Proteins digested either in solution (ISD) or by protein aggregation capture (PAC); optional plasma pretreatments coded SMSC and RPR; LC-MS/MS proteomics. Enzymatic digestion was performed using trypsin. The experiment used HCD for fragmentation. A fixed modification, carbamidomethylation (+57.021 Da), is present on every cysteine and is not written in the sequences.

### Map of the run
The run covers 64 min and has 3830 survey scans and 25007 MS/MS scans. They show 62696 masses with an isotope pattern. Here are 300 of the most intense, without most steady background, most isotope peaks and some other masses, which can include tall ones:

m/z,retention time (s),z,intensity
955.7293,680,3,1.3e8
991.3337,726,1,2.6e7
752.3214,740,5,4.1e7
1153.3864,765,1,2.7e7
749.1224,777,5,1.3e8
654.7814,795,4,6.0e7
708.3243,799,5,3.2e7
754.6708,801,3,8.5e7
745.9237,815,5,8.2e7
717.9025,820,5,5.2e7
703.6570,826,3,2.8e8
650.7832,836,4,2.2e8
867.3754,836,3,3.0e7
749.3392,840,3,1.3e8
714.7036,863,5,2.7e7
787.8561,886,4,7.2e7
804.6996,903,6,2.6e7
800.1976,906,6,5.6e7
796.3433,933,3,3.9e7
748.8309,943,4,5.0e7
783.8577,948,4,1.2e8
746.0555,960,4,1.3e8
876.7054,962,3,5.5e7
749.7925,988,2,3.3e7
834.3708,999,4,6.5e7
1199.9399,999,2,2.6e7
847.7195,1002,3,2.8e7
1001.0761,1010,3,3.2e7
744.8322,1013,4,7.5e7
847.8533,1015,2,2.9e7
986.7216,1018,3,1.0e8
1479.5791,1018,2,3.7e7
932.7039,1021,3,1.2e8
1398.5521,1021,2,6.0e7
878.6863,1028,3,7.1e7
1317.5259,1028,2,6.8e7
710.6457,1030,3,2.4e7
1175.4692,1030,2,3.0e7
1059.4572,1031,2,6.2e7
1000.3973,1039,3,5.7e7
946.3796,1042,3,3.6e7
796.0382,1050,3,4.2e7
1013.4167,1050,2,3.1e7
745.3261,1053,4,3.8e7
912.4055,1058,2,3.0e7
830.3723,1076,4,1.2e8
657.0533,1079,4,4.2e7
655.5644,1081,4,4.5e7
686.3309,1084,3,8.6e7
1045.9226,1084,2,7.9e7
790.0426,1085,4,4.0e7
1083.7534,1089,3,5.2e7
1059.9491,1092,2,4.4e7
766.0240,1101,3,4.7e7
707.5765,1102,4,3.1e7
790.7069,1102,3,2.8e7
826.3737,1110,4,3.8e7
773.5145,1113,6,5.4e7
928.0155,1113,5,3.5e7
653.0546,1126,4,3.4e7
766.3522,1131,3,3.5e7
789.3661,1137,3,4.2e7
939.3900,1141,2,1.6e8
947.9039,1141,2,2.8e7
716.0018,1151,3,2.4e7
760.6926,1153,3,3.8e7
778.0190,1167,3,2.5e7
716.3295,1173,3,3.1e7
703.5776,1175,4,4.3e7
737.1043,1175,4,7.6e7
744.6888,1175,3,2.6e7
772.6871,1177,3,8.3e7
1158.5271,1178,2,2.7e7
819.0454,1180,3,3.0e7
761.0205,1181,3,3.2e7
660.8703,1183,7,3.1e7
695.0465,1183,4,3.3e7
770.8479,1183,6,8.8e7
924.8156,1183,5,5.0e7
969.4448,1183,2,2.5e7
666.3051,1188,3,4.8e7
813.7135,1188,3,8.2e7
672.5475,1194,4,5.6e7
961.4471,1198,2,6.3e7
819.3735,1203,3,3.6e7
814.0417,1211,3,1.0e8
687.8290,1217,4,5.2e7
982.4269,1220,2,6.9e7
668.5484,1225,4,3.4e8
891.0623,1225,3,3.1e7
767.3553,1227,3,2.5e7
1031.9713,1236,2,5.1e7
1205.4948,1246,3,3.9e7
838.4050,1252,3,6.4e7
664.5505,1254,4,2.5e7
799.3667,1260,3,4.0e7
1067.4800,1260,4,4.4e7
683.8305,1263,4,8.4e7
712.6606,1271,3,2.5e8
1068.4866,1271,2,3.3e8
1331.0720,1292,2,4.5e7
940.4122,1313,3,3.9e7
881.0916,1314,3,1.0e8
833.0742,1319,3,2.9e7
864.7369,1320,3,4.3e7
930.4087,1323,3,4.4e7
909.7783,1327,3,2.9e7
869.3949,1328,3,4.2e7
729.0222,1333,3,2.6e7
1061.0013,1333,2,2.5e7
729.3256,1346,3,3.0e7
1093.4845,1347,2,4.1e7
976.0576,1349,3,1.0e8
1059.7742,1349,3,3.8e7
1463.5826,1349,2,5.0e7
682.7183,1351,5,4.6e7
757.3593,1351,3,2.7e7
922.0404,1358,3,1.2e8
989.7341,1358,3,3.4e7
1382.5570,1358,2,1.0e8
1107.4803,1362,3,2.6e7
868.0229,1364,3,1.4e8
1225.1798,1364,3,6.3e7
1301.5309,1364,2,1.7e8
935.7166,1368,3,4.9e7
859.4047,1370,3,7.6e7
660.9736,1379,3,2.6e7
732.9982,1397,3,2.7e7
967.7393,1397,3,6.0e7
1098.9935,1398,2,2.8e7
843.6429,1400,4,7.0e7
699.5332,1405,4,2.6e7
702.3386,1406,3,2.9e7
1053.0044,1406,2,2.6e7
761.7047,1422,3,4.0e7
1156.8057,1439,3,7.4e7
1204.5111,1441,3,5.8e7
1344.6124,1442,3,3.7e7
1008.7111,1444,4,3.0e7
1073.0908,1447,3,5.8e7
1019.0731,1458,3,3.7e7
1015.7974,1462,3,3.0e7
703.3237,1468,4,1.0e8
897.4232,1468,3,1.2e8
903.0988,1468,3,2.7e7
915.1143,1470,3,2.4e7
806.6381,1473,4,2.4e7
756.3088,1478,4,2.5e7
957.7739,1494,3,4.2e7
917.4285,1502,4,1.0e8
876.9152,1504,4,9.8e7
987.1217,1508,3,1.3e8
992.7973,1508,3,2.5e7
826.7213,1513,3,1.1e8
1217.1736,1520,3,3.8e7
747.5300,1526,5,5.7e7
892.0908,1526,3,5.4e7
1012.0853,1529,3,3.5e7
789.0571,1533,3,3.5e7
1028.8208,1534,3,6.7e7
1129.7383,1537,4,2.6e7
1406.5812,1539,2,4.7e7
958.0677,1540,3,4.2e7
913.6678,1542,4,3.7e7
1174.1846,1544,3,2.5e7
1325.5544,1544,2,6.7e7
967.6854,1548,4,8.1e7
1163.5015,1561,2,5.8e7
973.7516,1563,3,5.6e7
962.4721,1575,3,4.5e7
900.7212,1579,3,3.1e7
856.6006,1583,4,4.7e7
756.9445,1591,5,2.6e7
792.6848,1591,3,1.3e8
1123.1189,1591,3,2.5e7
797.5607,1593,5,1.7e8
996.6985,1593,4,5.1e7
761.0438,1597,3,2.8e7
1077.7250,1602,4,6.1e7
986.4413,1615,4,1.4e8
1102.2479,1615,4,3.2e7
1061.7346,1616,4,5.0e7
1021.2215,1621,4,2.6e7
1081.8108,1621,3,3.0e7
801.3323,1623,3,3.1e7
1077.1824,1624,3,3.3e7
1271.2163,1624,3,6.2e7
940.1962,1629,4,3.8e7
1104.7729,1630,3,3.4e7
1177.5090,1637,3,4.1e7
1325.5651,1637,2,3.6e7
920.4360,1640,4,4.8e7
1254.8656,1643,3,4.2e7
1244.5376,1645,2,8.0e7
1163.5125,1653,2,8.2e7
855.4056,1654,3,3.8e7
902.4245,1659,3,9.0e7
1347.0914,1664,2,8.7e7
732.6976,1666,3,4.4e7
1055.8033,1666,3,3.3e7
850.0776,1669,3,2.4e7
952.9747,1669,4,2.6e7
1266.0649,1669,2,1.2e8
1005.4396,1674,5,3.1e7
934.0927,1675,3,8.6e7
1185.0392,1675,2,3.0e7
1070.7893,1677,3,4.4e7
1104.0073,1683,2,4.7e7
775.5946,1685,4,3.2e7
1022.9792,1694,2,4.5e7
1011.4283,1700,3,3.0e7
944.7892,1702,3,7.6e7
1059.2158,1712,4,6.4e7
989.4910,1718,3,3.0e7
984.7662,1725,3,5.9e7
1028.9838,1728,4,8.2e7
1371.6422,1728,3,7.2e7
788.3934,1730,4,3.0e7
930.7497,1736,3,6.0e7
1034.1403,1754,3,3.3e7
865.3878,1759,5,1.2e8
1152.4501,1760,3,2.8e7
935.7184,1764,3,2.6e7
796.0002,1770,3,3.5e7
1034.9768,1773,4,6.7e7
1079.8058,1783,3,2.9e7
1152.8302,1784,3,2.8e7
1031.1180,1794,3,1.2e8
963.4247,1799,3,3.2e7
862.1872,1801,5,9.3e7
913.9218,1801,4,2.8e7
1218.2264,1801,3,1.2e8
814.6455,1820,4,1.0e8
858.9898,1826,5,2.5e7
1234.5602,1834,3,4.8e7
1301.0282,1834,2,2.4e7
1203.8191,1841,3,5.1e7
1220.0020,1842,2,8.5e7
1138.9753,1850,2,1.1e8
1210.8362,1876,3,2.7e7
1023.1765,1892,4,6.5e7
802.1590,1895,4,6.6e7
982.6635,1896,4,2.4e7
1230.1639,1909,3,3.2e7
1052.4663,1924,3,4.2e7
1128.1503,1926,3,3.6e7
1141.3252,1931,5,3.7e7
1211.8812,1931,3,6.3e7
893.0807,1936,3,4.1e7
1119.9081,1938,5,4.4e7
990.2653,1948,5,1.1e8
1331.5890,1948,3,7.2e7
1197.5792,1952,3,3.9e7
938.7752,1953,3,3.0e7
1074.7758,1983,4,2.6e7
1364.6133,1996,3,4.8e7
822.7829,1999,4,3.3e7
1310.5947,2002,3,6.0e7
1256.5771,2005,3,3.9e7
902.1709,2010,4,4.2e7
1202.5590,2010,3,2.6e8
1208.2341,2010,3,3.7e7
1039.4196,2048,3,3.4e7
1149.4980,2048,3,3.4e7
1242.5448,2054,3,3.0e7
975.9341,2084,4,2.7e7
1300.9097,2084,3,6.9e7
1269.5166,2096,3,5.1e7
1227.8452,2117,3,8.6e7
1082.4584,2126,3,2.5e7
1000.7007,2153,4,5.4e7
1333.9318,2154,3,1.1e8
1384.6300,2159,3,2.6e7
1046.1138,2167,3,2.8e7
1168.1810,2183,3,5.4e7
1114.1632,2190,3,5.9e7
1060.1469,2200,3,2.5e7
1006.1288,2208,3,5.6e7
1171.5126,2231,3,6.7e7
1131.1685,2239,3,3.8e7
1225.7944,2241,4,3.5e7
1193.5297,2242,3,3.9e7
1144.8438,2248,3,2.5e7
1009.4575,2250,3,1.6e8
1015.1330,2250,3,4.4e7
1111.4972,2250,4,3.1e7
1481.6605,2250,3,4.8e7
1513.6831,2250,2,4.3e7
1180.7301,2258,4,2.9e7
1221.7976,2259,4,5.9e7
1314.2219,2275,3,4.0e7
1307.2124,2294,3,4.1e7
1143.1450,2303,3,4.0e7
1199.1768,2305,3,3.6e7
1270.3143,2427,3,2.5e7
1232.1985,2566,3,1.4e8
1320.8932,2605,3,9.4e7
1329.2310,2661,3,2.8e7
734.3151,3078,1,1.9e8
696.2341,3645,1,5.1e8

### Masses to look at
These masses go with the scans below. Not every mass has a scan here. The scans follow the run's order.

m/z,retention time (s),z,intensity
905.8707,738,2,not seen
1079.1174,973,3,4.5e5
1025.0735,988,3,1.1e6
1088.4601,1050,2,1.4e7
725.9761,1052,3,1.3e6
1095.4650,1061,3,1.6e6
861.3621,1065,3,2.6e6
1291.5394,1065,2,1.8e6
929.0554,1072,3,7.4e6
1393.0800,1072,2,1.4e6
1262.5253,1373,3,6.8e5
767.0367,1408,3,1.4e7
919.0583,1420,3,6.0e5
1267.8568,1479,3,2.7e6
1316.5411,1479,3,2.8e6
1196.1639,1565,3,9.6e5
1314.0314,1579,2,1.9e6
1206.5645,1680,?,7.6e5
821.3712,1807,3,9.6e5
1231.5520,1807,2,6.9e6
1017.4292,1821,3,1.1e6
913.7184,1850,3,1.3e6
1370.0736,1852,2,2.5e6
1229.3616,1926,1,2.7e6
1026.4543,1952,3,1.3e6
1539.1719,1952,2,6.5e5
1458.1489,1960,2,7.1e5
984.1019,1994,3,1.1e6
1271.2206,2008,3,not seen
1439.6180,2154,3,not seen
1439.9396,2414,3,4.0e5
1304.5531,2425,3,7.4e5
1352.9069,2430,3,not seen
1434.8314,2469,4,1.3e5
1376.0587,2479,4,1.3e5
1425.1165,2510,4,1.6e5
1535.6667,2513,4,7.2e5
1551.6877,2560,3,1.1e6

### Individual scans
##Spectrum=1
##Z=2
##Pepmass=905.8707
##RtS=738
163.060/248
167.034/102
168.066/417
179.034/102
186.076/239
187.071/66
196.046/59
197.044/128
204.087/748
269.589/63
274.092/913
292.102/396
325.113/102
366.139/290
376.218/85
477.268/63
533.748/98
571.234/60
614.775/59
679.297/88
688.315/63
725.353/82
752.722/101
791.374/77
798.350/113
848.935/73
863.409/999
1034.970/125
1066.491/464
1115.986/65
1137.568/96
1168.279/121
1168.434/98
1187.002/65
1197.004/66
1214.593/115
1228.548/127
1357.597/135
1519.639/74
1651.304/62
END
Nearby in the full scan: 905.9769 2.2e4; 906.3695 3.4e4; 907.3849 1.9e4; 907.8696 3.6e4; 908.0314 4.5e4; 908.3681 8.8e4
Peak labels: 376.218: y3; 477.268: y4; 187.071: b2; 571.234: b6-H2O; 168.066: HexNAc-2H2O oxonium; 186.076: HexNAc-H2O oxonium; 204.087: HexNAc oxonium; 274.092: NeuAc-H2O oxonium; 292.102: NeuAc oxonium; 366.139: HexHexNAc oxonium; 533.748: Y1^2+; 863.409: Y0; 1066.491: Y1
Best hit: ADEATTQK and O-linked sugar of composition HexNAc1Hex1NeuAc2 (+947.323 Da), position not fixed by the fragments [90%]

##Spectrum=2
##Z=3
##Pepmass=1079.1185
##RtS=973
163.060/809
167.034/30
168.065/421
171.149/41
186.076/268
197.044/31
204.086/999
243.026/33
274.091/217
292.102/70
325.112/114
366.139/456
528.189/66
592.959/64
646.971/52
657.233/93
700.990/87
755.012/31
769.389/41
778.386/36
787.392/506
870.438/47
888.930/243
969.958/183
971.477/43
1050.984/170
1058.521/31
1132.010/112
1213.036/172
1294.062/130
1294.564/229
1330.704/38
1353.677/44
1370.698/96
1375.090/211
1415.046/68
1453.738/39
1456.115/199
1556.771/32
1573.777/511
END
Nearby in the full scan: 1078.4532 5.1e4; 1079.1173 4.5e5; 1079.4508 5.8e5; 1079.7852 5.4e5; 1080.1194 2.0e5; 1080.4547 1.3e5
Peak labels: 769.389: y7; 870.438: y8; 971.477: y9; 1058.521: y10; 171.149: a2; 168.065: HexNAc-2H2O oxonium; 186.076: HexNAc-H2O oxonium; 204.086: HexNAc oxonium; 366.139: HexHexNAc oxonium; 528.189: Hex2HexNAc oxonium; 592.959: Y2^3+; 646.971: Y3^3+; 700.990: Y4^3+; 755.012: Y5^3+; 787.392: Y1^2+; 888.930: Y2^2+; 969.958: Y3^2+; 1050.984: Y4^2+; 1132.010: Y5^2+; 1370.698: Y0; 1573.777: Y1
Best hit: VVNSTTGTGEHLR, glycosylated (about 1865 Da of glycan, composition uncertain) [90%]

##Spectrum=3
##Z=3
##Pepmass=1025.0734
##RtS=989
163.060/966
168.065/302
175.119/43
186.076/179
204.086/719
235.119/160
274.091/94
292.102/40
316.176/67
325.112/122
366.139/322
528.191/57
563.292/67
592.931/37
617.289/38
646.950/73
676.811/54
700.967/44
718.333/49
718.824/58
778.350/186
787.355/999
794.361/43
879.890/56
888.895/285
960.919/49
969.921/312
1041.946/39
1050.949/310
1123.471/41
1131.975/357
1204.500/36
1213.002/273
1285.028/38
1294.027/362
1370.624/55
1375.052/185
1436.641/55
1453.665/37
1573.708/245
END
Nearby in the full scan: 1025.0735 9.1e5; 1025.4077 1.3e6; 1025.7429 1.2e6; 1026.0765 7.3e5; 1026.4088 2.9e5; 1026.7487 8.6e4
Peak labels: 175.119: y1; 563.292: y4; 794.361: y6; 617.289: y10^2+; 235.119: b2; 316.176: b3-H2O; 168.065: HexNAc-2H2O oxonium; 186.076: HexNAc-H2O oxonium; 204.086: HexNAc oxonium; 366.139: HexHexNAc oxonium; 528.191: Hex2HexNAc oxonium; 592.931: Y2^3+; 646.950: Y3^3+; 700.967: Y4^3+; 787.355: Y1^2+; 888.895: Y2^2+; 969.921: Y3^2+; 1050.949: Y4^2+; 1131.975: Y5^2+; 1370.624: Y0; 1573.708: Y1
Best hit: HPVNECAPYQR carrying about 1703 Da of N-glycan of unsettled composition [90%]

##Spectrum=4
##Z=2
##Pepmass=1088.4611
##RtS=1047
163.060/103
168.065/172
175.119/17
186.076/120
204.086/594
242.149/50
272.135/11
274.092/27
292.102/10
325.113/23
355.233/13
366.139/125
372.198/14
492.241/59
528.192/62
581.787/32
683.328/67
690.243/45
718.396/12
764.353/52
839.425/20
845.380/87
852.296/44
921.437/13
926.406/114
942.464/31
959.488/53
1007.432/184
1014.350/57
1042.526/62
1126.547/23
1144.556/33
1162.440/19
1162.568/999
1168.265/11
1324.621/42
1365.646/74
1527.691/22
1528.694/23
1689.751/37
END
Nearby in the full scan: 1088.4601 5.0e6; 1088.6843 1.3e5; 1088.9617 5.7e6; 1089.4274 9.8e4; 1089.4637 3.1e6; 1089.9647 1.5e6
Peak labels: 175.119: y1; 242.149: b2; 355.233: b3; 272.135: y2-NH3; 168.065: HexNAc-2H2O oxonium; 186.076: HexNAc-H2O oxonium; 204.086: HexNAc oxonium; 366.139: HexHexNAc oxonium; 528.192: Hex2HexNAc oxonium; 581.787: Y1^2+; 683.328: Y2^2+; 764.353: Y3^2+; 845.380: Y4^2+; 926.406: Y5^2+; 959.488: Y0; 1162.568: Y1; 1365.646: Y2; 1527.691: Y3; 1689.751: Y4; 1528.694: Y3 isotope
Best hit: LQLSNDNR with an N-glycan of about 1216 Da, composition not settled [90%]

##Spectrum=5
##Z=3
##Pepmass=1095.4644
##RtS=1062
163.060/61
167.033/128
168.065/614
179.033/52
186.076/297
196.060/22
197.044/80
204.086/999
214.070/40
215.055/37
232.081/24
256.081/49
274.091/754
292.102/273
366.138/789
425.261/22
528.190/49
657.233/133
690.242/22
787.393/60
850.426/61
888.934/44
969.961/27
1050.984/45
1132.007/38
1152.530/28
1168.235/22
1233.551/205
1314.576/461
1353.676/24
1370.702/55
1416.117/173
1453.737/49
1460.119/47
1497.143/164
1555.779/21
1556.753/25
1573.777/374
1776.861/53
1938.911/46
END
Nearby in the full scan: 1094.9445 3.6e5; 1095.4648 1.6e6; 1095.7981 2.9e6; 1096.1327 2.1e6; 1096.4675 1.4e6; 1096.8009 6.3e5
Peak labels: no ion series assigned
Best hit: none found

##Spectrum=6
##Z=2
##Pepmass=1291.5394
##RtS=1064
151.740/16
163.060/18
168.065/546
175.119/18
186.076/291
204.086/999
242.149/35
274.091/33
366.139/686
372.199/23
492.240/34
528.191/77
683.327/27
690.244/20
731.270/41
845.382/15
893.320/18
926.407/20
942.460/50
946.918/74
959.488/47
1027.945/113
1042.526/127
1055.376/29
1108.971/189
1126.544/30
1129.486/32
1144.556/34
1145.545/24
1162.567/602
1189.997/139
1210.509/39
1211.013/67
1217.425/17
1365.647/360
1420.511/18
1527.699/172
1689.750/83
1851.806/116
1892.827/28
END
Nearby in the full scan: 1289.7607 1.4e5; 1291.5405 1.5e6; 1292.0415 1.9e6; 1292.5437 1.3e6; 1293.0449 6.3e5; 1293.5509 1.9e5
Peak labels: 175.119: y1; 242.149: b2; 168.065: HexNAc-2H2O oxonium; 186.076: HexNAc-H2O oxonium; 204.086: HexNAc oxonium; 366.139: HexHexNAc oxonium; 528.191: Hex2HexNAc oxonium; 683.327: Y2^2+; 845.382: Y4^2+; 926.407: Y5^2+; 959.488: Y0; 1162.567: Y1; 1365.647: Y2; 1527.699: Y3; 1689.750: Y4; 1851.806: Y5
Best hit: LQLSNDNR plus an N-glycan near 1623 Da; its composition is open [90%]

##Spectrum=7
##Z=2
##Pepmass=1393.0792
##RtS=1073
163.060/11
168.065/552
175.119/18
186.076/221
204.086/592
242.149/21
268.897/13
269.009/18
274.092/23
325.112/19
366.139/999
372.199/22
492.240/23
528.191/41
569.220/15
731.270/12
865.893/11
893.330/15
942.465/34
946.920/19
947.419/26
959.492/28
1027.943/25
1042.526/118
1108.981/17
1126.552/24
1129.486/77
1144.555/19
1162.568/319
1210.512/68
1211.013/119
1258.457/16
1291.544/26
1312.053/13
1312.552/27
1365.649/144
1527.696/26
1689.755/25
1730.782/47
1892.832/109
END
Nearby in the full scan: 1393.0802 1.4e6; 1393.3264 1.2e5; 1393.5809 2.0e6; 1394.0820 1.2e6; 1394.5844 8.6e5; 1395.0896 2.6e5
Peak labels: 175.119: y1; 242.149: b2; 168.065: HexNAc-2H2O oxonium; 186.076: HexNAc-H2O oxonium; 204.086: HexNAc oxonium; 366.139: HexHexNAc oxonium; 528.191: Hex2HexNAc oxonium; 959.492: Y0; 1162.568: Y1; 1365.649: Y2; 1527.696: Y3; 1689.755: Y4
Best hit: LQLSNDN(+1825.66)R [90%]

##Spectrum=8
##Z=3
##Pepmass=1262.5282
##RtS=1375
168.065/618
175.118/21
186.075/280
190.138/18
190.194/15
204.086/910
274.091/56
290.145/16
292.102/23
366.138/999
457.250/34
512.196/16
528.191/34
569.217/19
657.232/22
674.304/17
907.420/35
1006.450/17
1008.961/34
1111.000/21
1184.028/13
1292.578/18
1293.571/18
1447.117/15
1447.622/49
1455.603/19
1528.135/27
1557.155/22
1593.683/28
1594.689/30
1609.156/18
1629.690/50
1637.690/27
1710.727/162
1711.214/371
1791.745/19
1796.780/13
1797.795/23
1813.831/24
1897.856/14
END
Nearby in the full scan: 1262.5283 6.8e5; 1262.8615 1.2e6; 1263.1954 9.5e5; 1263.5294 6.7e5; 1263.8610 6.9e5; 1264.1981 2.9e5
Peak labels: 175.118: y1; 457.250: y4; 674.304: y6; 1006.450: y9; 1292.578: y12; 168.065: HexNAc-2H2O oxonium; 186.075: HexNAc-H2O oxonium; 204.086: HexNAc oxonium; 366.138: HexHexNAc oxonium; 512.196: HexHexNAcFuc oxonium; 528.191: Hex2HexNAc oxonium; 907.420: Y0^2+; 1008.961: Y1^2+; 1813.831: Y0; 1293.571: y12 isotope
Best hit: GPPGVNGTQGFQGCPGQR carrying about 1972 Da of N-glycan of unsettled composition [90%]

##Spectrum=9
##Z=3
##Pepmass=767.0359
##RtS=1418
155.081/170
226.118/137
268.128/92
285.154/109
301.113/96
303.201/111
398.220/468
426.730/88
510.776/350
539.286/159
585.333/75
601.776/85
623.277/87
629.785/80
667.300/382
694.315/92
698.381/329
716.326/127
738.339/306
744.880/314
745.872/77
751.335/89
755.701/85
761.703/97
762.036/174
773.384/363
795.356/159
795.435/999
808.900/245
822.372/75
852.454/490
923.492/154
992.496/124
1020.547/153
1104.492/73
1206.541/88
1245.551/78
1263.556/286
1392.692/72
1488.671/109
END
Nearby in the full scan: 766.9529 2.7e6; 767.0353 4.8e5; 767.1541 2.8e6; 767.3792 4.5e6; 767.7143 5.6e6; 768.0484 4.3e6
Peak labels: 303.201: y3; 585.333: y6; 698.381: y7; 795.435: y8; 398.220: y8^2+; 852.454: y9; 426.730: y9^2+; 923.492: y10; 1020.547: y11; 510.776: y11^2+; 539.286: y12^2+; 301.113: b4; 667.300: b8; 738.339: b9; 795.356: b10; 155.081: internal GP; 226.118: internal PQ; 268.128: internal GPP(+15.99); 285.154: internal QGV
Best hit: GEGGPP(+15.99)GVAGP(+15.99)P(+15.99)GGSGPAGPP(+15.99)GPQGVK [35%]

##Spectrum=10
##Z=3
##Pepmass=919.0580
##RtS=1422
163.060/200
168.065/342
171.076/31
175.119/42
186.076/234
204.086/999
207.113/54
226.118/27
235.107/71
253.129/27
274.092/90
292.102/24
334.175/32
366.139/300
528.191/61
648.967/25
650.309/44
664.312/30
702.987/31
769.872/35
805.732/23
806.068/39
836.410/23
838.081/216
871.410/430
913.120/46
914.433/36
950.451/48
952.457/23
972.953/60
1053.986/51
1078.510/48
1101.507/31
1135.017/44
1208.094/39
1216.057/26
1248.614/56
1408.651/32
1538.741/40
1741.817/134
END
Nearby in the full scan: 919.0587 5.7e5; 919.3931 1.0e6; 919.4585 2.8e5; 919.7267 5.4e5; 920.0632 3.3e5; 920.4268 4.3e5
Peak labels: 175.119: y1; 235.107: b2; 334.175: b3; 664.312: b6; 207.113: a2; 168.065: HexNAc-2H2O oxonium; 186.076: HexNAc-H2O oxonium; 204.086: HexNAc oxonium; 366.139: HexHexNAc oxonium; 528.191: Hex2HexNAc oxonium; 648.967: Y2^3+; 702.987: Y3^3+; 769.872: Y0^2+; 871.410: Y1^2+; 972.953: Y2^2+; 1053.986: Y3^2+; 1135.017: Y4^2+; 1538.741: Y0; 1741.817: Y1
Best hit: AYVCGIQNSVSANR, glycosylated (about 1216 Da of glycan, composition uncertain) [90%]

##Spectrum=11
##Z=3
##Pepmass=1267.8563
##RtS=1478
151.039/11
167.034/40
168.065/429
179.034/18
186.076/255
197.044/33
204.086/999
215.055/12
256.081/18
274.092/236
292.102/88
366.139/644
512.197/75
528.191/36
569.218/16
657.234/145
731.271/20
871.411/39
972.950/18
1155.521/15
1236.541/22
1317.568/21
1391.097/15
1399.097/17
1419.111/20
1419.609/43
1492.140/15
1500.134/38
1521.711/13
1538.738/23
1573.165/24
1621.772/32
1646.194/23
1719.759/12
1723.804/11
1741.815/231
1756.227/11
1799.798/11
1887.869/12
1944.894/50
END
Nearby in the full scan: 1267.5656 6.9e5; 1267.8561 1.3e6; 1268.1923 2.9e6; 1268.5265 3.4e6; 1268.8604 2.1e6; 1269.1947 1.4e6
Peak labels: no ion series assigned
Best hit: no reliable match

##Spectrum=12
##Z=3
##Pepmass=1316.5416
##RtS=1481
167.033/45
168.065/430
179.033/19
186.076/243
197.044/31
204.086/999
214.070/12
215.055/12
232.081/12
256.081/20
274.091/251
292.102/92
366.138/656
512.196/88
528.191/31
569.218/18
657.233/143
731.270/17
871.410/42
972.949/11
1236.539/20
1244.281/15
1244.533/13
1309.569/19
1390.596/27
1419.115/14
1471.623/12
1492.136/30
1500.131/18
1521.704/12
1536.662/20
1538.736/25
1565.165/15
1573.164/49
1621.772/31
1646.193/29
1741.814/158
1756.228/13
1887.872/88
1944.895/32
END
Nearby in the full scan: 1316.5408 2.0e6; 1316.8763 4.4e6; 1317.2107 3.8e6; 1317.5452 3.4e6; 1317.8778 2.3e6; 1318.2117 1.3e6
Peak labels: no ion series assigned
Best hit: no reliable match

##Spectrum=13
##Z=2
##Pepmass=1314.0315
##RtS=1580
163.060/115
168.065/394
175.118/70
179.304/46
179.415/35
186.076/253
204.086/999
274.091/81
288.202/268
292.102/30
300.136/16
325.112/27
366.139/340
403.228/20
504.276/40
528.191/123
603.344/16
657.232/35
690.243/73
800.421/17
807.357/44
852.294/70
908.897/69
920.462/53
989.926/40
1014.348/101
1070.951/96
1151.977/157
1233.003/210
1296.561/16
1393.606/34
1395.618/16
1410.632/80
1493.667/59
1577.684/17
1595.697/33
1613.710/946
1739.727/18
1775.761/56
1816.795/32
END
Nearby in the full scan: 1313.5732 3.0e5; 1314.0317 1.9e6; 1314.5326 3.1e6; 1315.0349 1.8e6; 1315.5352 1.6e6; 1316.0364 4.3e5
Peak labels: 175.118: y1; 288.202: y2; 403.228: y3; 504.276: y4; 603.344: y5; 300.136: b3-H2O; 168.065: HexNAc-2H2O oxonium; 186.076: HexNAc-H2O oxonium; 204.086: HexNAc oxonium; 366.139: HexHexNAc oxonium; 528.191: Hex2HexNAc oxonium; 807.357: Y1^2+; 908.897: Y2^2+; 989.926: Y3^2+; 1070.951: Y4^2+; 1151.977: Y5^2+; 1410.632: Y0; 1613.710: Y1; 1816.795: Y2
Best hit: MSVCTDNVTDLR carrying about 1216 Da of N-glycan of unsettled composition [90%]

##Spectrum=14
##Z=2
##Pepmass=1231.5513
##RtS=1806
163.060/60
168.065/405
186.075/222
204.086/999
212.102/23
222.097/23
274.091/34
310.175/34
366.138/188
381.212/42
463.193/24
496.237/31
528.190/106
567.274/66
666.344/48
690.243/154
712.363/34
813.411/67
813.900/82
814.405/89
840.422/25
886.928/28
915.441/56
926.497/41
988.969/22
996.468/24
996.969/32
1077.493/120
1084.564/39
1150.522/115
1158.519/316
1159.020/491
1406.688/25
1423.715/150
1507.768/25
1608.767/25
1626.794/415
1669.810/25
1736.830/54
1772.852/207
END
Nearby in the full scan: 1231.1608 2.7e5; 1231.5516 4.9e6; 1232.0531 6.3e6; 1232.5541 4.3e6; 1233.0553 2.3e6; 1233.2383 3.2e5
Peak labels: 310.175: y2; 381.212: y3; 496.237: y4; 567.274: y5; 666.344: y6; 813.411: y7; 926.497: y8; 1084.564: y10; 840.422: b9-NH3; 168.065: HexNAc-2H2O oxonium; 186.075: HexNAc-H2O oxonium; 204.086: HexNAc oxonium; 366.138: HexHexNAc oxonium; 528.190: Hex2HexNAc oxonium; 712.363: Y0^2+; 813.900: Y1^2+; 886.928: Y1+Fuc^2+; 915.441: Y2^2+; 996.468: Y3^2+; 1077.493: Y4^2+; 1158.519: Y5^2+; 1423.715: Y0; 1626.794: Y1; 1772.852: Y1+Fuc; 212.102: internal PN; 814.405: Y1^2+ isotope; 996.969: Y3^2+ isotope; 1159.020: Y5^2+ isotope
Best hit: AGPNGTLFVADAYK carrying about 1038 Da of N-glycan of unsettled composition [90%]

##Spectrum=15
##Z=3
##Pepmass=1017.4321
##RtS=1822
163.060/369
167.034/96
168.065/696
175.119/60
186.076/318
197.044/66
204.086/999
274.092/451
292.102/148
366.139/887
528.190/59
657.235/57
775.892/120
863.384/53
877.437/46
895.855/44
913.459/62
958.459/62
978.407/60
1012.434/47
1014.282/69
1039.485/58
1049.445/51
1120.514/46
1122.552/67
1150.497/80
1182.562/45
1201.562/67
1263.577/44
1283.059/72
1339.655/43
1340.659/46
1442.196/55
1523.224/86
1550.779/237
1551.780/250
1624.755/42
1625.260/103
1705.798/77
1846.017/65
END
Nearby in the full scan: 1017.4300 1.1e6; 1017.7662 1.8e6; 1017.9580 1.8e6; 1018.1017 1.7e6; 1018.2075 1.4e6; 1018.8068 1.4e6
Peak labels: no ion series assigned
Best hit: not identified

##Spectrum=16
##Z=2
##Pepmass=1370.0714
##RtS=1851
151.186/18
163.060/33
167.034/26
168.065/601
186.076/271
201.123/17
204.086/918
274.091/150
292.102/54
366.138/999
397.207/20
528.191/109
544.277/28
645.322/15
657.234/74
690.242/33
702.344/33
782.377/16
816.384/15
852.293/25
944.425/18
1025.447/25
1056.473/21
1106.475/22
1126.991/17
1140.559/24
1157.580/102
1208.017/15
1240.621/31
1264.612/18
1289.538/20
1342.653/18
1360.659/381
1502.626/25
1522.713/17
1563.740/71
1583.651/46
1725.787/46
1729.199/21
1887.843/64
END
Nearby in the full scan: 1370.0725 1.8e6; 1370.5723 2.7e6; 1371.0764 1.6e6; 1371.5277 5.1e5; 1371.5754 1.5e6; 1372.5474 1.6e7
Peak labels: 397.207: y3; 544.277: y4; 645.322: y5; 702.344: y6; 816.384: y7; 201.123: a2; 168.065: HexNAc-2H2O oxonium; 186.076: HexNAc-H2O oxonium; 204.086: HexNAc oxonium; 366.138: HexHexNAc oxonium; 528.191: Hex2HexNAc oxonium; 782.377: Y2^2+; 944.425: Y4^2+; 1025.447: Y5^2+; 1157.580: Y0; 1360.659: Y1; 1563.740: Y2; 1725.787: Y3; 1887.843: Y4
Best hit: DILNGTFSYK plus an N-glycan near 1582 Da; its composition is open [90%]

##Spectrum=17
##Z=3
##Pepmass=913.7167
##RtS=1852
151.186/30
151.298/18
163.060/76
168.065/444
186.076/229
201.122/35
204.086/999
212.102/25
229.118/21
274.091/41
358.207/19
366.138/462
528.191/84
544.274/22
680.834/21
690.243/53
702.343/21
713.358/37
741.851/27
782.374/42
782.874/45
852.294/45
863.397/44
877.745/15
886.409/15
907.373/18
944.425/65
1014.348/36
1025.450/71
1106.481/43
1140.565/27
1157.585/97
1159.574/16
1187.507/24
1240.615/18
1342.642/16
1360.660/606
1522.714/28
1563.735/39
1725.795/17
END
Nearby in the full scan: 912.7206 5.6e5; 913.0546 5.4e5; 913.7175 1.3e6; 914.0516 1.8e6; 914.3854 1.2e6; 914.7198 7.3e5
Peak labels: 544.274: y4; 702.343: y6; 229.118: b2; 201.122: a2; 168.065: HexNAc-2H2O oxonium; 186.076: HexNAc-H2O oxonium; 204.086: HexNAc oxonium; 366.138: HexHexNAc oxonium; 528.191: Hex2HexNAc oxonium; 680.834: Y1^2+; 782.374: Y2^2+; 863.397: Y3^2+; 944.425: Y4^2+; 1025.450: Y5^2+; 1157.585: Y0; 1360.660: Y1; 1563.735: Y2; 1725.795: Y3; 782.874: Y2^2+ isotope
Best hit: DILNGTFSYK carrying about 1582 Da of N-glycan of unsettled composition [90%]

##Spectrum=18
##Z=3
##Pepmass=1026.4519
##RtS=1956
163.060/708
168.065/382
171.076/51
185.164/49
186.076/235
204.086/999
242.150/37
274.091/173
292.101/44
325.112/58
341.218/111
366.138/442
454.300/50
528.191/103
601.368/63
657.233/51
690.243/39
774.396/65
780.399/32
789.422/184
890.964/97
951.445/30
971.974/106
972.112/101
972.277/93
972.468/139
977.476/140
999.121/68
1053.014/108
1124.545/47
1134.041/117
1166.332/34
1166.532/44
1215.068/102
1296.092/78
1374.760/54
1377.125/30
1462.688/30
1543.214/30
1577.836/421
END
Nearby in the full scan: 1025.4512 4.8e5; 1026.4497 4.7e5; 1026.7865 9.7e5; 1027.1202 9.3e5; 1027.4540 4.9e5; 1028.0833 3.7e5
Peak labels: 774.396: y7; 341.218: b3; 454.300: b4; 601.368: b5; 185.164: a2; 168.065: HexNAc-2H2O oxonium; 186.076: HexNAc-H2O oxonium; 204.086: HexNAc oxonium; 366.138: HexHexNAc oxonium; 528.191: Hex2HexNAc oxonium; 789.422: Y1^2+; 890.964: Y2^2+; 971.974: Y3^2+; 1053.014: Y4^2+; 1134.041: Y5^2+; 1374.760: Y0; 1577.836: Y1; 242.150: internal QL; 972.468: Y3^2+ isotope
Best hit: LVQLFPNDTSLK plus an N-glycan near 1703 Da; its composition is open [90%]

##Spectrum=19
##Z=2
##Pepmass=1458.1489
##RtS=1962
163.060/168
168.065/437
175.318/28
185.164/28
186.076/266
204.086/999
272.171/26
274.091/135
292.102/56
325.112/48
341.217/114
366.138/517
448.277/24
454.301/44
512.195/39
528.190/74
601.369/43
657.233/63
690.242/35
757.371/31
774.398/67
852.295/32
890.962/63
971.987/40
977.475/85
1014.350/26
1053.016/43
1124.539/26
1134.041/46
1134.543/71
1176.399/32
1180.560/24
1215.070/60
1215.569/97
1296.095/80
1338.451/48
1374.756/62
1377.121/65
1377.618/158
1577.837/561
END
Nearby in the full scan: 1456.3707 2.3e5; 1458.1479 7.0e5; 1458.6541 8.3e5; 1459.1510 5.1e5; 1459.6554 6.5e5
Peak labels: 448.277: y4; 774.398: y7; 341.217: b3; 454.301: b4; 601.369: b5; 757.371: y7-NH3; 185.164: a2; 168.065: HexNAc-2H2O oxonium; 186.076: HexNAc-H2O oxonium; 204.086: HexNAc oxonium; 366.138: HexHexNAc oxonium; 528.190: Hex2HexNAc oxonium; 890.962: Y2^2+; 971.987: Y3^2+; 1053.016: Y4^2+; 1134.041: Y5^2+; 1374.756: Y0; 1577.837: Y1; 1134.543: Y5^2+ isotope
Best hit: LVQLFPNDTSLK, glycosylated (about 1541 Da of glycan, composition uncertain) [90%]

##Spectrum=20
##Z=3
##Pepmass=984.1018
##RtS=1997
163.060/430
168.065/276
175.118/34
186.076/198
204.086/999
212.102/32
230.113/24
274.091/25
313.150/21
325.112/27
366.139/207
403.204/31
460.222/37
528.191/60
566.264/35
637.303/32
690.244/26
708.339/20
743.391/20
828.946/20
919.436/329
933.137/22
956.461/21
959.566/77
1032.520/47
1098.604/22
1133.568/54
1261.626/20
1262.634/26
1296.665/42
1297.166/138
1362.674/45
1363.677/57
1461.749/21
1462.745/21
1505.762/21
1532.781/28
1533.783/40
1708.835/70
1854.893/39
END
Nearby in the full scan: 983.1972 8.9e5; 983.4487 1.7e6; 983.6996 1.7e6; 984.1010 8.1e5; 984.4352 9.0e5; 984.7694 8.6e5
Peak labels: no ion series assigned
Best hit: unidentified

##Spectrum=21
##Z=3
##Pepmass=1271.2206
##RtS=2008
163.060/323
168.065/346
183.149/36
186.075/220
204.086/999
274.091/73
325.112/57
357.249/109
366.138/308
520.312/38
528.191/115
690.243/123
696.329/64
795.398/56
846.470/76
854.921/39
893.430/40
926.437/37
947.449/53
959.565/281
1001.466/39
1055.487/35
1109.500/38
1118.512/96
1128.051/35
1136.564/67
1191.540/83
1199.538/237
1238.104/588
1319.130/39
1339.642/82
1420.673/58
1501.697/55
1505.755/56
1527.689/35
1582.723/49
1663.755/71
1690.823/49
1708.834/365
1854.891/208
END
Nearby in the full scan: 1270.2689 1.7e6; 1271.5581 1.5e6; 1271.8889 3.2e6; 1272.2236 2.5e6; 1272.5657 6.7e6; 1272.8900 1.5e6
Peak labels: no ion series assigned
Best hit: unknown

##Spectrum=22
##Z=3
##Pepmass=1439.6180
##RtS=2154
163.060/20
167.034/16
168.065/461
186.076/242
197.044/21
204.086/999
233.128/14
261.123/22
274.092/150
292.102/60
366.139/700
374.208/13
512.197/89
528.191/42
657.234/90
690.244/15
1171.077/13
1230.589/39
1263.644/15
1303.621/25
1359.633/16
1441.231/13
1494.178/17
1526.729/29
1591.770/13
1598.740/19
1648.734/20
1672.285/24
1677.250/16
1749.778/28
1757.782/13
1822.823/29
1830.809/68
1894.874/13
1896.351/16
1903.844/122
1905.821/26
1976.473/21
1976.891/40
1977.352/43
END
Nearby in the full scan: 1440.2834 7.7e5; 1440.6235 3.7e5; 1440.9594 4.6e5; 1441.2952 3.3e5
Peak labels: no ion series assigned
Best hit: no reliable match

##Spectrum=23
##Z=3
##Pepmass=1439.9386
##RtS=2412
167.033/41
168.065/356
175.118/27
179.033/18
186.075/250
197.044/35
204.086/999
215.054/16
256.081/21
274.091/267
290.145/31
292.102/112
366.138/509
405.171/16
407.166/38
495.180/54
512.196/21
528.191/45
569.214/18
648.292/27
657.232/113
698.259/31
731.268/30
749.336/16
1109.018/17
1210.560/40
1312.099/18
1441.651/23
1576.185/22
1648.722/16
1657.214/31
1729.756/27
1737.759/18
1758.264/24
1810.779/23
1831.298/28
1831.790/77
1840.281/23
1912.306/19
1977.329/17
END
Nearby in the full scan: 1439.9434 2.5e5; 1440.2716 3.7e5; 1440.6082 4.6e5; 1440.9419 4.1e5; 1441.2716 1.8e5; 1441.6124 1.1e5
Peak labels: 175.118: y1; 290.145: y2; 405.171: y3; 648.292: y6; 749.336: y7; 168.065: HexNAc-2H2O oxonium; 186.075: HexNAc-H2O oxonium; 204.086: HexNAc oxonium; 274.091: NeuAc-H2O oxonium; 292.102: NeuAc oxonium; 366.138: HexHexNAc oxonium; 512.196: HexHexNAcFuc oxonium; 528.191: Hex2HexNAc oxonium; 657.232: HexHexNAcNeuAc oxonium; 1109.018: Y0^2+; 1210.560: Y1^2+; 1312.099: Y2^2+
Best hit: SLGSGGSVSQLFSN(+2100.76)FTGSVDDR [90%]

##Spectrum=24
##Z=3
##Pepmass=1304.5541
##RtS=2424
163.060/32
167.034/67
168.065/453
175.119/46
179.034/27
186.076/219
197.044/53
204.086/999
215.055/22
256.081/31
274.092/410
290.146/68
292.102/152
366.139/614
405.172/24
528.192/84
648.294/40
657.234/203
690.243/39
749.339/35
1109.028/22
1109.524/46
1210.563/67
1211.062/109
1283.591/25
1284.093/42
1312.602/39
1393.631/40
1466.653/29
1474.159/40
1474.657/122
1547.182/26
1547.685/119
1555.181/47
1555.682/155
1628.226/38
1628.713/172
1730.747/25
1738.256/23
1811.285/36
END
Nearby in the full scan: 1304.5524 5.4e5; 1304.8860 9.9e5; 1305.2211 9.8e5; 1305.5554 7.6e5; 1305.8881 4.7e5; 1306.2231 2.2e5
Peak labels: 175.119: y1; 290.146: y2; 405.172: y3; 648.294: y6; 749.339: y7; 168.065: HexNAc-2H2O oxonium; 186.076: HexNAc-H2O oxonium; 204.086: HexNAc oxonium; 274.092: NeuAc-H2O oxonium; 292.102: NeuAc oxonium; 366.139: HexHexNAc oxonium; 528.192: Hex2HexNAc oxonium; 657.234: HexHexNAcNeuAc oxonium; 1109.028: Y0^2+; 1210.563: Y1^2+; 1283.591: Y1+Fuc^2+; 1474.159: Y4^2+; 1555.181: Y5^2+; 1109.524: Y0^2+ isotope; 1211.062: Y1^2+ isotope; 1284.093: Y1+Fuc^2+ isotope; 1474.657: Y4^2+ isotope; 1555.682: Y5^2+ isotope
Best hit: SLGSGGSVSQLFSN(+1694.60)FTGSVDDR [90%]

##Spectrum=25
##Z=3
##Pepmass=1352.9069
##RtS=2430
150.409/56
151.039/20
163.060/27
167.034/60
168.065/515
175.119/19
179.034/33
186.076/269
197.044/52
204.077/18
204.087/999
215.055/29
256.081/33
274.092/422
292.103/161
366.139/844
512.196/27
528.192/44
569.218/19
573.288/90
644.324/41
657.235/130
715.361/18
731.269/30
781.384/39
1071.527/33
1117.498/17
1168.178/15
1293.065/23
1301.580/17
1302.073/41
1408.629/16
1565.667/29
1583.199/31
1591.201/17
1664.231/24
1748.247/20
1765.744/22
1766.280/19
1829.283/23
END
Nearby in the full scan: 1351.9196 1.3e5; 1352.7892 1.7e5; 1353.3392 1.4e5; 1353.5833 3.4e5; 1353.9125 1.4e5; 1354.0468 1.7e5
Peak labels: no ion series assigned
Best hit: unassigned

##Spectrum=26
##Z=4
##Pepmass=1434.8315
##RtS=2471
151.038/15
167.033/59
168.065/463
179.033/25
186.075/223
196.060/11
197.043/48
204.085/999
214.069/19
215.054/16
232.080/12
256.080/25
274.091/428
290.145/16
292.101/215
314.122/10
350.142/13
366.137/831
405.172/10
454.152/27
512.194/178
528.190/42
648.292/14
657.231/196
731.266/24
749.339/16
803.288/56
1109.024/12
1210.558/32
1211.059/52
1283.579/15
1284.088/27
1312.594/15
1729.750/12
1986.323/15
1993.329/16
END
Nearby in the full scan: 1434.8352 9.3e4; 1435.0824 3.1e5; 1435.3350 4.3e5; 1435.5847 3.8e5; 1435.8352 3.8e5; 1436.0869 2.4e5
Peak labels: no ion series assigned
Best hit: none found

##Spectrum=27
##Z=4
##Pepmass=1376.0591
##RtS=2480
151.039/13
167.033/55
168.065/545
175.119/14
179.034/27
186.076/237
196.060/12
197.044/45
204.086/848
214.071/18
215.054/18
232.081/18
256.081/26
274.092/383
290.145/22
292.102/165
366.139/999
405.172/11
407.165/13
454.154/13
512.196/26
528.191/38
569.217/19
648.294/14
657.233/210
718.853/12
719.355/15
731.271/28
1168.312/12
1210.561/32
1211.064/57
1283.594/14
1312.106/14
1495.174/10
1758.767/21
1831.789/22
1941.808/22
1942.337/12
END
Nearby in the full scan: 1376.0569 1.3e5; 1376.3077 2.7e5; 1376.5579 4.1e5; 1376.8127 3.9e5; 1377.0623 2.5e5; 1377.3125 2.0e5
Peak labels: no ion series assigned
Best hit: unassigned

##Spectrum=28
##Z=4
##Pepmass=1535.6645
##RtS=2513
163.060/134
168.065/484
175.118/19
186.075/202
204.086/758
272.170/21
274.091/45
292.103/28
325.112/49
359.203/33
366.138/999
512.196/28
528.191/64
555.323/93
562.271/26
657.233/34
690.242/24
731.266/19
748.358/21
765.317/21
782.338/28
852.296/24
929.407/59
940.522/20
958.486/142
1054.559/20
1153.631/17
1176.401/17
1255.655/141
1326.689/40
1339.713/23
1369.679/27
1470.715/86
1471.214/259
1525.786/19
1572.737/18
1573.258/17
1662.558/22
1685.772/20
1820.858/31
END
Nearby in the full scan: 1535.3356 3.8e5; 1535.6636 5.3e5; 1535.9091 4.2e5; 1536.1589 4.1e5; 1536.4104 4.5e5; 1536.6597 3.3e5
Peak labels: no ion series assigned
Best hit: not identified

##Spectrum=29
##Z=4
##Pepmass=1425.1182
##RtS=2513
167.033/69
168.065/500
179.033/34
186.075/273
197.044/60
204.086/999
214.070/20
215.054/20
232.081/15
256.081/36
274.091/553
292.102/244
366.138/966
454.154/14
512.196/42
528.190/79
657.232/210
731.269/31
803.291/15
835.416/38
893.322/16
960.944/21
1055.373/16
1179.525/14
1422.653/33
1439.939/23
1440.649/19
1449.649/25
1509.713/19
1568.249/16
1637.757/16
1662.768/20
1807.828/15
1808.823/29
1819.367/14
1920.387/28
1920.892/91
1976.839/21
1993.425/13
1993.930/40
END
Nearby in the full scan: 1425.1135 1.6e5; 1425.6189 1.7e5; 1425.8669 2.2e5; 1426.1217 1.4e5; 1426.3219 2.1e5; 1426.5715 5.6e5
Peak labels: no ion series assigned
Best hit: no reliable match

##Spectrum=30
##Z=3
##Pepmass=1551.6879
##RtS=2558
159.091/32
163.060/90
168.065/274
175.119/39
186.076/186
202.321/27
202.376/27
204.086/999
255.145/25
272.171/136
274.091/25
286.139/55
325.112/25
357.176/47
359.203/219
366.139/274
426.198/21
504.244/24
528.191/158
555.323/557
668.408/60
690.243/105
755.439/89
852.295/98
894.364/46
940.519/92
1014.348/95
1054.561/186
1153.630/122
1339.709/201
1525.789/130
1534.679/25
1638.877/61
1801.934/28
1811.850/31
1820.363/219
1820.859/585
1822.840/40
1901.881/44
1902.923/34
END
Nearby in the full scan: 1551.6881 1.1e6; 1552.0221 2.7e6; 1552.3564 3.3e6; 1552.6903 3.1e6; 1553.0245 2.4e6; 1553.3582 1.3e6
Peak labels: no ion series assigned
Best hit: no confident match

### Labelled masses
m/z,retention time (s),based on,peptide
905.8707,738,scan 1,ADEATTQK with O-linked sugar of composition HexNAc1Hex1NeuAc2 (+947.323 Da) (unlocalised)
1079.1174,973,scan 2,"VVNSTTGTGEHLR, glycosylated (about 1865 Da of glycan, composition uncertain)"
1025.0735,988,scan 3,HPVNECAPYQR plus an N-glycan near 1703 Da; its composition is open
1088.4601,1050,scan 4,LQLSNDNR plus an N-glycan near 1216 Da; its composition is open
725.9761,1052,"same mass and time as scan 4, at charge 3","LQLSNDNR, glycosylated (about 1216 Da of glycan, composition uncertain)"
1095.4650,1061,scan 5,unknown
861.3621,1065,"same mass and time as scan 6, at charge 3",LQLSNDNR carrying about 1623 Da of N-glycan of unsettled composition
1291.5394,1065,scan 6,LQLSNDNR plus an N-glycan near 1623 Da; its composition is open
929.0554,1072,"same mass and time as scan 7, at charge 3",LQLSNDN(+1825.66)R
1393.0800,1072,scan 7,LQLSNDN(+1825.66)R
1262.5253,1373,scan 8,"GPPGVNGTQGFQGCPGQR with an N-glycan of about 1972 Da, composition not settled"
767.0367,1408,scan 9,GEGGPP(+15.99)GVAGP(+15.99)P(+15.99)GGSGPAGPP(+15.99)GPQGVK (only a guess)
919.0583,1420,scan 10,AYVCGIQNSVSANR plus an N-glycan near 1216 Da; its composition is open
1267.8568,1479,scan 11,unknown
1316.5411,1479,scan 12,unknown
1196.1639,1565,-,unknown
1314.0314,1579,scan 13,MSVCTDNVTDLR carrying about 1216 Da of N-glycan of unsettled composition
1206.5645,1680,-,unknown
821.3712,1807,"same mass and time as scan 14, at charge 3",AGPNGTLFVADAYK carrying about 1038 Da of N-glycan of unsettled composition
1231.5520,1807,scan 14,"AGPNGTLFVADAYK with an N-glycan of about 1038 Da, composition not settled"
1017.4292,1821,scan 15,unknown
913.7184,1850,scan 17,DILNGTFSYK carrying about 1582 Da of N-glycan of unsettled composition
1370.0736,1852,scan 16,DILNGTFSYK carrying about 1582 Da of N-glycan of unsettled composition
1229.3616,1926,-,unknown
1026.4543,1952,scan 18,LVQLFPNDTSLK plus an N-glycan near 1703 Da; its composition is open
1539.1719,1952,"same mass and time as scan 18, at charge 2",LVQLFPNDTSLK plus an N-glycan near 1703 Da; its composition is open
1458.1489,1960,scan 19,LVQLFPNDTSLK carrying about 1541 Da of N-glycan of unsettled composition
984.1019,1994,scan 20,unknown
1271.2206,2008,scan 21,unknown
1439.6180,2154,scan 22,unknown
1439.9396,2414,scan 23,SLGSGGSVSQLFSN(+2100.76)FTGSVDDR
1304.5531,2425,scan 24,SLGSGGSVSQLFSN(+1694.60)FTGSVDDR
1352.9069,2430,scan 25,unknown
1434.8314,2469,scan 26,unknown
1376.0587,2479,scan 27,unknown
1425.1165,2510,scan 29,unknown
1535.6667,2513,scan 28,unknown
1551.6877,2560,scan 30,unknown